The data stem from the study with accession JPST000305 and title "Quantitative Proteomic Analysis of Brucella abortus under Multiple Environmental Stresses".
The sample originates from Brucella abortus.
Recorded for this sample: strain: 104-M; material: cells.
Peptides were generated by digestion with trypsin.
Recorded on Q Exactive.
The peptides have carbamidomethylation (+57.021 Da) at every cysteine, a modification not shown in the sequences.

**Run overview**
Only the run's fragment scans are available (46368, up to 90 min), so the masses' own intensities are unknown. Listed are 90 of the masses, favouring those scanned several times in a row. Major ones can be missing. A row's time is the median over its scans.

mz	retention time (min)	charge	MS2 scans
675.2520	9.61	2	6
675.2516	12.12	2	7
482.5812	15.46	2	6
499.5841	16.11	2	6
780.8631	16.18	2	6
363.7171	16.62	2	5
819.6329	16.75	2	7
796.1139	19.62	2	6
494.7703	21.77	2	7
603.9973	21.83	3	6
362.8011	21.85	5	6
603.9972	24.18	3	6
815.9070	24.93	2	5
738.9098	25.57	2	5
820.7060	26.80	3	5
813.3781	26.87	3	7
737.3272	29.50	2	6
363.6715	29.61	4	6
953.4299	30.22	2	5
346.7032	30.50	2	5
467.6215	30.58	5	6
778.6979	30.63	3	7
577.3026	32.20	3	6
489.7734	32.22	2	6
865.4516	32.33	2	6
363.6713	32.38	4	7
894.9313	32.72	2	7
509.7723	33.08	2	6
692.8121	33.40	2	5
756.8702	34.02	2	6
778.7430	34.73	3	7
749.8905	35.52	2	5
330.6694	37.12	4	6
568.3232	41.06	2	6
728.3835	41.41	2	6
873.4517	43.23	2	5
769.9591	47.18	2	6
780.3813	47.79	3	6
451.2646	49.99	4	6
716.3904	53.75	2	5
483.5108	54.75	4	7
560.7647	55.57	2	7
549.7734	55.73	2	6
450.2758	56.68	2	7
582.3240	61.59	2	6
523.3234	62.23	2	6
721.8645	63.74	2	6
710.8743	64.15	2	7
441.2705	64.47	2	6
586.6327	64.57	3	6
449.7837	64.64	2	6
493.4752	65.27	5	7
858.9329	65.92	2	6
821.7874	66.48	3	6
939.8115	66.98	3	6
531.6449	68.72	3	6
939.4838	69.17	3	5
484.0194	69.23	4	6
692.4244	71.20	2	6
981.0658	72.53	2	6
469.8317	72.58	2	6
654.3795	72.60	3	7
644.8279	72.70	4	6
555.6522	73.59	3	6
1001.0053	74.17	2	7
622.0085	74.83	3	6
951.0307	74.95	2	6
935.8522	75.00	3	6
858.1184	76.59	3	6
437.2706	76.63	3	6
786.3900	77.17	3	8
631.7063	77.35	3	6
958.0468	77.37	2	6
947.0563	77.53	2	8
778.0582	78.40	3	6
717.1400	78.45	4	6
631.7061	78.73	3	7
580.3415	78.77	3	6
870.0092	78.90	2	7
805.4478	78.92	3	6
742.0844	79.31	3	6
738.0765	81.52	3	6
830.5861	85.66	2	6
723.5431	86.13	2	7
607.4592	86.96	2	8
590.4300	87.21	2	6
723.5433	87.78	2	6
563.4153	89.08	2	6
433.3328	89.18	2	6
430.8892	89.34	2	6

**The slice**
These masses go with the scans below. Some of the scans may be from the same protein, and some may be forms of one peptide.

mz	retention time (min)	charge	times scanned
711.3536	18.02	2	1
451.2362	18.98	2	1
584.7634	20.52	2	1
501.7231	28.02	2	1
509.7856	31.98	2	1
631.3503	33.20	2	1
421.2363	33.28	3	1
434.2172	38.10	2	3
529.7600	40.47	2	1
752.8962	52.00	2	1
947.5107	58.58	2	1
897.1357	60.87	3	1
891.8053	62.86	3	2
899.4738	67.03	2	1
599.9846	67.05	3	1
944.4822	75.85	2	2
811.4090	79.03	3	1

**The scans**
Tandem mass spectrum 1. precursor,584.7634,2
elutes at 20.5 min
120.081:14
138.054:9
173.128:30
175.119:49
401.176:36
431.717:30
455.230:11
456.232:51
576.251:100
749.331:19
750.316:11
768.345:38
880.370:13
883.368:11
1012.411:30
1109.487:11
Assignment: REDNSFMNR 0.99
Source protein: Peptidyl-tRNA hydrolase (pth, Q9AEQ5)
Annotation: 175.119 is y1; 768.345 is y6; 883.368 is y7; 1012.411 is y8; 401.176 is b3; 749.331 is b6; 880.370 is b7; 576.251 is parent-NH3 2+; 120.081 is imm. F

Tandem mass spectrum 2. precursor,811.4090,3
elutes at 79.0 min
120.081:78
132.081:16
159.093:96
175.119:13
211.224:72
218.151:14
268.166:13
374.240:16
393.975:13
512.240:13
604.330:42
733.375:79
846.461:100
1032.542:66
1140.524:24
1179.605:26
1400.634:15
Assignment: GPLMTPIDADEIFWLETEGVAK 0.90
Source protein: Uroporphyrinogen decarboxylase (hemE, Q57AJ2)
Annotation: 218.151 is y2; 374.240 is y4; 604.330 is y6; 733.375 is y7; 846.461 is y8; 1032.542 is y9; 1179.605 is y10; 268.166 is b3; 1140.524 is b11; 120.081 is imm. F; 159.093 is imm. W

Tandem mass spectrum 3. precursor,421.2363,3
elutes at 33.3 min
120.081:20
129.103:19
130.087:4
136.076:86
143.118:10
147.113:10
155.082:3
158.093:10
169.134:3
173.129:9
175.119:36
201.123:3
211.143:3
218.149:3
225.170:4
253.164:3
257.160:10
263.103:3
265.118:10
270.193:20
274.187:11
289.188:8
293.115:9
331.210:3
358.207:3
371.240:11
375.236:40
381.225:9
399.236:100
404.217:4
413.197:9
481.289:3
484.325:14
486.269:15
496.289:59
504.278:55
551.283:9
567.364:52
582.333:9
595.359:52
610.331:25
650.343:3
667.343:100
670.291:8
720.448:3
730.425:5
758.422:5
Assignment: RLEPVYETVR 0.99
Source protein: Uroporphyrinogen decarboxylase (hemE, Q57AJ2)
Annotation: 175.119 is y1; 274.187 is y2; 375.236 is y3; 504.278 is y4; 667.343 is y5; 270.193 is b2; 399.236 is b3; 496.289 is b4; 595.359 is b5; 758.422 is b6; 158.093 is y1-NH3; 257.160 is y2-NH3; 358.207 is y3-NH3; 486.269 is y4-H2O; 253.164 is b2-NH3; 381.225 is b3-H2O; 371.240 is a3; 567.364 is a5; 730.425 is a6; 173.129 is int(TV-CO); 201.123 is int(TV); 265.118 is int(YE-CO); 293.115 is int(YE); 136.076 is imm. Y

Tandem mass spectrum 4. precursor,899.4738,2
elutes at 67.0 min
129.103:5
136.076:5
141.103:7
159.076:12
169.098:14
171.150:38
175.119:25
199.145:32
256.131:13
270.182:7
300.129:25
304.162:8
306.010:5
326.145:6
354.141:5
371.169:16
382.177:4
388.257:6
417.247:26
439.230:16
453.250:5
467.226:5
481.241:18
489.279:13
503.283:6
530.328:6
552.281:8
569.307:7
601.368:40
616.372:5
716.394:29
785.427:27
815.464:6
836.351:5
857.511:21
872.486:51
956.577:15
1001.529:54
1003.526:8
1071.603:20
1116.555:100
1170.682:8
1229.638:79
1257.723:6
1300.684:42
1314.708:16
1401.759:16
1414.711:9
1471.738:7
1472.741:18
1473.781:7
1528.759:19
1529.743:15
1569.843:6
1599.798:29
Assignment: VVAGGNALDEGVDAILER 0.99
Source protein: Uroporphyrinogen decarboxylase (hemE, Q57AJ2)
Annotation: 175.119 is y1; 304.162 is y2; 417.247 is y3; 530.328 is y4; 601.368 is y5; 716.394 is y6; 815.464 is y7; 872.486 is y8; 1001.529 is y9; 1116.555 is y10; 1229.638 is y11; 1300.684 is y12; 1414.711 is y13; 1471.738 is y14; 1528.759 is y15; 1599.798 is y16; 199.145 is b2; 270.182 is b3; 569.307 is b7; 481.241 is b6-NH3; 552.281 is b7-NH3; 171.150 is a2; 300.129 is int(AGGN)
Further peaks fit a co-eluting peptide: SAAPASGSVDVGAILDAAVK (2+, m/z 899.98): 159.076 is b2; 388.257 is y4; 503.283 is y5; 616.372 is y6; 857.511 is y9; 956.577 is y10; 1071.603 is y11; 1170.682 is y12; 1401.759 is y15; 1569.843 is y17

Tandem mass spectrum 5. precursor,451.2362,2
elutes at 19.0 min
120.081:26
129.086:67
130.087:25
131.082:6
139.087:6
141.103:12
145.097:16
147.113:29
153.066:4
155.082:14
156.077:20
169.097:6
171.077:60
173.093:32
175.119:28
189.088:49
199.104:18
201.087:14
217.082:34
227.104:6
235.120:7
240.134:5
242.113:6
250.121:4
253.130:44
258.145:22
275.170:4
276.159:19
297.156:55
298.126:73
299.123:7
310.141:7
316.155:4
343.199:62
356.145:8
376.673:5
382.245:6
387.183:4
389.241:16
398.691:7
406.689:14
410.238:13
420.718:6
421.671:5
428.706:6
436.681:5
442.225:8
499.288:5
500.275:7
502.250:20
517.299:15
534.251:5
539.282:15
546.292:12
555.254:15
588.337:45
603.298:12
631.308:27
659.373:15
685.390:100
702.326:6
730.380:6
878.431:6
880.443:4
Assignment: TDPAQLEK 0.99
Source protein: Peptidyl-tRNA hydrolase (pth, Q9AEQ5)
Annotation: 147.113 is y1; 276.159 is y2; 389.241 is y3; 517.299 is y4; 588.337 is y5; 685.390 is y6; 343.199 is y6 2+; 217.082 is b2; 130.087 is y1-NH3; 258.145 is y2-H2O; 499.288 is y4-H2O; 500.275 is y4-NH3; 189.088 is a2; 297.156 is int(PAQ); 410.238 is int(PAQL); 539.282 is int(PAQLE)

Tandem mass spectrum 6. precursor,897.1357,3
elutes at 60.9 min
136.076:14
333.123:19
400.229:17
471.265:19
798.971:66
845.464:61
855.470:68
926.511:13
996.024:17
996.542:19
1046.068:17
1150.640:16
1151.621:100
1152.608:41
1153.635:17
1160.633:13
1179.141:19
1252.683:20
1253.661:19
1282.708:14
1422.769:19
Assignment: M(ox)GQGPLVFNLGHGITPQAPIENVQR 0.90
Source protein: Uroporphyrinogen decarboxylase (hemE, Q57AJ2)
Annotation: 855.470 is y7; 926.511 is y8; 1151.621 is y10; 1252.683 is y11; 1422.769 is y13; 996.024 is y18 2+; 1150.640 is y21 2+; 1179.141 is y22 2+; 333.123 is b3

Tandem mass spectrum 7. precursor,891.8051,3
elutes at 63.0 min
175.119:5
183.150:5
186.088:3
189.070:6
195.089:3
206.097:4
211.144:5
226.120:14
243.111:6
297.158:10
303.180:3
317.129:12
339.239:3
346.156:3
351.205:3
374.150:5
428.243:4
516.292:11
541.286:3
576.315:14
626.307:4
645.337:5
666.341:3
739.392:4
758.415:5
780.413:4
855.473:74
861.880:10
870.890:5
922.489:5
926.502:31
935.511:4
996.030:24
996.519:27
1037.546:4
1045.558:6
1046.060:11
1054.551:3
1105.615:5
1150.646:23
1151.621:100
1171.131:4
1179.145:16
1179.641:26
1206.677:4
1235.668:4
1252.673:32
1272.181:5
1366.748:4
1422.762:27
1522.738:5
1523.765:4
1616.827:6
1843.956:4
Relative to scan 6, this peptide measures about 15.99 Da lighter. Shared peaks include scan 6's y7, y8, y10, y11, y13, y18 2+, y21 2+ and y22 2+. Moved by the same mass: that scan's b3 to 317.129.
Assignment: MGQGPLVFNLGHGITPQAPIENVQR 0.99
Source protein: Uroporphyrinogen decarboxylase (hemE, Q57AJ2)
Annotation: 175.119 is y1; 303.180 is y2; 516.292 is y4; 645.337 is y5; 758.415 is y6; 855.473 is y7; 428.243 is y7 2+; 926.502 is y8; 1054.551 is y9; 1151.621 is y10; 576.315 is y10 2+; 1252.673 is y11; 1422.762 is y13; 780.413 is y14 2+; 1616.827 is y15; 1843.956 is y17; 922.489 is y17 2+; 996.030 is y18 2+; 1045.558 is y19 2+; 1150.646 is y21 2+; 1179.145 is y22 2+; 189.070 is b2; 317.129 is b3; 374.150 is b4; 626.307 is b12 2+; 1037.546 is y9-NH3; 666.341 is b7-NH3; 346.156 is a4; 183.150 is int(PL-CO); 186.088 is int(GQ); 195.089 is int(GH); 211.144 is int(PL); 226.120 is int(PQ); 243.111 is int(GQG); 297.158 is int(PQA); 1046.060 is y19 2+ 13C; 1179.641 is y22 2+ 13C

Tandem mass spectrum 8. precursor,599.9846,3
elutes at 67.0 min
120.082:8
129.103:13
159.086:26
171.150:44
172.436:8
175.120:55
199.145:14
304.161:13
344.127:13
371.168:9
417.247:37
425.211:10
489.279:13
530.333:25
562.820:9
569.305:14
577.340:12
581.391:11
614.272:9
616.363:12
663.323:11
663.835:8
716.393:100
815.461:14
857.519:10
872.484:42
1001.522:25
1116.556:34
The same neutral mass as scan 4, in a different charge state and at about the same time. Shared peaks include that scan's y2, y3, y4, y6, y7, y8, y9 and y10.
Assignment: VVAGGNALDEGVDAILER 0.99
Source protein: Uroporphyrinogen decarboxylase (hemE, Q57AJ2)
Annotation: 175.120 is y1; 304.161 is y2; 417.247 is y3; 530.333 is y4; 716.393 is y6; 815.461 is y7; 872.484 is y8; 1001.522 is y9; 1116.556 is y10; 199.145 is b2; 569.305 is b7; 171.150 is a2

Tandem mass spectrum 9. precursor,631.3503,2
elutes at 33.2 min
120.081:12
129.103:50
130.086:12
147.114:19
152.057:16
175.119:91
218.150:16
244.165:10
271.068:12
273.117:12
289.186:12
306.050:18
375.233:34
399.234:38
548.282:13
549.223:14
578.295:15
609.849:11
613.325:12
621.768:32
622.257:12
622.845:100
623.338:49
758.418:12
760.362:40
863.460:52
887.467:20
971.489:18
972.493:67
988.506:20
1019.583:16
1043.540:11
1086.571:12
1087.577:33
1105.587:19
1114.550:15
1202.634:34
Same neutral mass as scan 3, at another charge and at about the same time. Recurring here: scan 3's b3, b6, y1 and y3.
Assignment: RLEPVYETVR 0.99
Source protein: Uroporphyrinogen decarboxylase (hemE, Q57AJ2)
Annotation: 175.119 is y1; 375.233 is y3; 863.460 is y7; 1105.587 is y9; 399.234 is b3; 758.418 is b6; 887.467 is b7; 988.506 is b8; 1087.577 is b9; 971.489 is b8-NH3

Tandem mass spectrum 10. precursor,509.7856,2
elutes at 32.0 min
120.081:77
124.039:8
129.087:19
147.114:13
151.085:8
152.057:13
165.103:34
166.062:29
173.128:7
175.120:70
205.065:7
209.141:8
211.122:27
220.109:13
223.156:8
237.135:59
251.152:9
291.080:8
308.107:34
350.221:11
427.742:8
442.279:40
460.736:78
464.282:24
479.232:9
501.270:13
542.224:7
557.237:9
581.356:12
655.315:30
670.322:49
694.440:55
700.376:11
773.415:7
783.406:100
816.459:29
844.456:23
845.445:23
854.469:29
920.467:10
Assignment: FCIRPVAR 0.95
Source protein: Uroporphyrinogen decarboxylase (hemE, Q57AJ2)
Annotation: 175.120 is y1; 442.279 is y4; 308.107 is b2; 773.415 is b6; 844.456 is b7; 581.356 is y5-NH3; 694.440 is y6-NH3; 854.469 is y7-NH3; 427.742 is y7-NH3 2+; 816.459 is a7; 501.270 is parent-NH3 2+; 120.081 is imm. F

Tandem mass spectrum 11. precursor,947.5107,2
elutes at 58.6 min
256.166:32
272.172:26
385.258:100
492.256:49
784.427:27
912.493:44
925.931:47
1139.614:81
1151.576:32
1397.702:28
Assignment: AALLQEEGAVQGNLDPLR 0.90
Source protein: Uroporphyrinogen decarboxylase (hemE, Q57AJ2)
Annotation: 385.258 is y3; 784.427 is y7; 912.493 is y8; 1139.614 is y11; 1397.702 is y13; 256.166 is b3

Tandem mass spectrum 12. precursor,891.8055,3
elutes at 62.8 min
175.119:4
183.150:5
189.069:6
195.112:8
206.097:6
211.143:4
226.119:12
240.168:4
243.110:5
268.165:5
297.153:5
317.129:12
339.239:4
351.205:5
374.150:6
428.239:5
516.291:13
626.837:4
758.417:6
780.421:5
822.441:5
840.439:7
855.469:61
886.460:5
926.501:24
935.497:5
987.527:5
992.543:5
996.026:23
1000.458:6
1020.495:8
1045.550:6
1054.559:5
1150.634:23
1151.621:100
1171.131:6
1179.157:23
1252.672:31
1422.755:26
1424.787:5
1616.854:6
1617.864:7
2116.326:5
Same precursor as scan 7 and at about the same time. Recurring here: scan 7's y10, y11, y14 2+, y15, y18 2+, y19 2+, y21 2+ and y22 2+.
Assignment: MGQGPLVFNLGHGITPQAPIENVQR 0.99
Source protein: Uroporphyrinogen decarboxylase (hemE, Q57AJ2)
Annotation: 175.119 is y1; 516.291 is y4; 758.417 is y6; 855.469 is y7; 428.239 is y7 2+; 926.501 is y8; 1054.559 is y9; 1151.621 is y10; 1252.672 is y11; 626.837 is y11 2+; 780.421 is y14 2+; 1616.854 is y15; 996.026 is y18 2+; 1045.550 is y19 2+; 1150.634 is y21 2+; 1179.157 is y22 2+; 189.069 is b2; 317.129 is b3; 374.150 is b4; 987.527 is y18-NH3 2+; 183.150 is int(PL-CO); 211.143 is int(PL); 226.119 is int(PQ); 243.110 is int(GQG); 268.165 is int(GPL); 1617.864 is y15 13C

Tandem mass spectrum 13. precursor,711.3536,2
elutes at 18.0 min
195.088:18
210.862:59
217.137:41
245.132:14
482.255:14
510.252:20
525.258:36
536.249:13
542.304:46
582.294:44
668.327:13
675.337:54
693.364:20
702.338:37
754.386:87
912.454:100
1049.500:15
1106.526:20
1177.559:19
Assignment: MIAGHGTPDQAPAR 0.90
Source protein: Uroporphyrinogen decarboxylase (hemE, Q57AJ2)
Annotation: 542.304 is y5; 754.386 is y7; 912.454 is y9; 1049.500 is y10; 525.258 is y10 2+; 1106.526 is y11; 1177.559 is y12; 245.132 is b2; 510.252 is b5; 668.327 is b7; 217.137 is a2; 482.255 is a5; 702.338 is parent-H2O 2+; 195.088 is int(GH)

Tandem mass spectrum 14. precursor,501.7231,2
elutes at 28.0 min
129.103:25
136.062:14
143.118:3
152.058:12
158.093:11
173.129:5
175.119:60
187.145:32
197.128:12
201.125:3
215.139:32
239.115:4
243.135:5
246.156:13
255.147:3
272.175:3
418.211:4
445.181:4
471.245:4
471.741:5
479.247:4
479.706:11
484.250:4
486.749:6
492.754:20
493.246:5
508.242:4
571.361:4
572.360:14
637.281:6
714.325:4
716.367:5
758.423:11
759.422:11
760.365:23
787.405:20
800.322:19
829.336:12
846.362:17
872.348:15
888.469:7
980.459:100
Assignment: unidentified

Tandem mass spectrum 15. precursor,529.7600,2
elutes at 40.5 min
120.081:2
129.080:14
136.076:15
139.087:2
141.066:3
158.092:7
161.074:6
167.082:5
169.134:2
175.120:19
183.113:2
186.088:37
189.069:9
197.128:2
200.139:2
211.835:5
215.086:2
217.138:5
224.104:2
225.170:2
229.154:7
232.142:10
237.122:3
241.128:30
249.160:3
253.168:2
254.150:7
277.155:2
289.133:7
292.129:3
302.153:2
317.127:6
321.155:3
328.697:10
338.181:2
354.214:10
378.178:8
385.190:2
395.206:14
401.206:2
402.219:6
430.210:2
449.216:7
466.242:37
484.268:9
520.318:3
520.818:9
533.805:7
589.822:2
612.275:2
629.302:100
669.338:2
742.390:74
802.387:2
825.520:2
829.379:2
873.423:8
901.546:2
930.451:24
Assignment: GAGMLYAGYR 0.99
Source protein: Uroporphyrinogen decarboxylase (hemE, Q57AJ2)
Annotation: 175.120 is y1; 338.181 is y2; 395.206 is y3; 466.242 is y4; 629.302 is y5; 742.390 is y6; 873.423 is y7; 930.451 is y8; 186.088 is b3; 317.127 is b4; 430.210 is b5; 321.155 is y2-NH3; 378.178 is y3-NH3; 449.216 is y4-NH3; 612.275 is y5-NH3; 158.092 is a3; 289.133 is a4; 402.219 is a5; 161.074 is int(GM-CO); 189.069 is int(GM); 249.160 is int(LY-CO); 277.155 is int(LY); 292.129 is int(YAG); 302.153 is int(GML); 136.076 is imm. Y

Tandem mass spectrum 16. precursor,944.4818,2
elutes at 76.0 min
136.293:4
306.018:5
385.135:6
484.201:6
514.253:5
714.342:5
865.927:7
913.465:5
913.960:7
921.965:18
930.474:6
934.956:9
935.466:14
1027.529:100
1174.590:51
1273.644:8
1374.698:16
Assignment: VIDGETVFPPPIWMMR 0.90
Source protein: Uroporphyrinogen decarboxylase (hemE, Q57AJ2)
Annotation: 930.474 is y7; 1027.529 is y8; 1174.590 is y9; 1273.644 is y10; 1374.698 is y11; 514.253 is b5; 935.466 is parent-H2O 2+

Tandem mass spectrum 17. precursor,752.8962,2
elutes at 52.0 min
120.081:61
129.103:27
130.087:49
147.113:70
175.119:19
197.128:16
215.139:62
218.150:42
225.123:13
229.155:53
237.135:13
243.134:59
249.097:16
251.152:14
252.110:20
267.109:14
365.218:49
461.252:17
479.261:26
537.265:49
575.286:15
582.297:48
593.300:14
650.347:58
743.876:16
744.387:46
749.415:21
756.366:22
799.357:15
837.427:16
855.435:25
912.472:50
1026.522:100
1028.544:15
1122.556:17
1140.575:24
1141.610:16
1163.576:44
Assignment: ELVHNYVLGDFAK 0.99
Source protein: Peptidyl-tRNA hydrolase (pth, Q9AEQ5)
Annotation: 147.113 is y1; 218.150 is y2; 365.218 is y3; 537.265 is y5; 650.347 is y6; 749.415 is y7; 912.472 is y8; 1026.522 is y9; 1163.576 is y10; 582.297 is y10 2+; 243.134 is b2; 479.261 is b4; 593.300 is b5; 756.366 is b6; 855.435 is b7; 1140.575 is b10; 129.103 is y1-H2O; 130.087 is y1-NH3; 225.123 is b2-H2O; 461.252 is b4-H2O; 575.286 is b5-H2O; 837.427 is b7-H2O; 1122.556 is b10-H2O; 215.139 is a2; 743.876 is parent-H2O 2+; 744.387 is parent-NH3 2+; 237.135 is int(VH); 252.110 is int(HN); 120.081 is imm. F

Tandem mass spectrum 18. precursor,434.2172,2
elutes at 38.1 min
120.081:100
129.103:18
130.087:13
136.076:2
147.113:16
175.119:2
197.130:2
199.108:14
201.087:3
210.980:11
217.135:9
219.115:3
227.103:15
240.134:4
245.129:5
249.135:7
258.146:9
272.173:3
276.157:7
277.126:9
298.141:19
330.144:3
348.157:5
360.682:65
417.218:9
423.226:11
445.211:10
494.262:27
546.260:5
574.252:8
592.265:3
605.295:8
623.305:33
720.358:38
Assignment: FPEAFEK 0.99
Source protein: Uroporphyrinogen decarboxylase (hemE, Q57AJ2)
Annotation: 147.113 is y1; 276.157 is y2; 423.226 is y3; 494.262 is y4; 623.305 is y5; 720.358 is y6; 360.682 is y6 2+; 245.129 is b2; 445.211 is b4; 129.103 is y1-H2O; 130.087 is y1-NH3; 258.146 is y2-H2O; 605.295 is y5-H2O; 217.135 is a2; 199.108 is int(PE-CO); 201.087 is int(EA); 219.115 is int(AF); 227.103 is int(PE); 298.141 is int(PEA); 330.144 is int(EAF-H2O); 348.157 is int(EAF); 574.252 is int(PEAFE); 120.081 is imm. F

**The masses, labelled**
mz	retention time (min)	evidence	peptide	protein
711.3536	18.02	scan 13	MIAGHGTPDQAPAR	hemE
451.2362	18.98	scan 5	TDPAQLEK	pth
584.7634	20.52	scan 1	REDNSFMNR	pth
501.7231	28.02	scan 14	no label	-
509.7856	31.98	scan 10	FCIRPVAR	hemE
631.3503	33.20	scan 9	RLEPVYETVR	hemE
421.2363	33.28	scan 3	RLEPVYETVR	hemE
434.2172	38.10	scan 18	FPEAFEK	hemE
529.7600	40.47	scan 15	GAGMLYAGYR	hemE
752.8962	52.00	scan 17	ELVHNYVLGDFAK	pth
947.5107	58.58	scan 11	AALLQEEGAVQGNLDPLR	hemE
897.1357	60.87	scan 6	M(ox)GQGPLVFNLGHGITPQAPIENVQR	hemE
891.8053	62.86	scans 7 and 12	MGQGPLVFNLGHGITPQAPIENVQR	hemE
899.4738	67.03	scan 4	VVAGGNALDEGVDAILER	hemE
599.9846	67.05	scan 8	VVAGGNALDEGVDAILER	hemE
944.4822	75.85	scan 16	VIDGETVFPPPIWMMR	hemE
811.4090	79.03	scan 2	GPLMTPIDADEIFWLETEGVAK	hemE

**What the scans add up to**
- Scans 1, 5 and 17: 3 peptides of Peptidyl-tRNA hydrolase (pth, Q9AEQ5). These scans cover residues 144-156, 179-187 and 204-211 of its 250 residues.
- Scans 2, 3, 4, 6, 7, 8, 9, 10, 11, 12, 13, 15, 16 and 18: 10 peptides of Uroporphyrinogen decarboxylase (hemE, Q57AJ2). These scans cover residues 8-23, 92-123, 149-162, 168-174, 216-223, 243-252 and 271-331 of its 341 residues.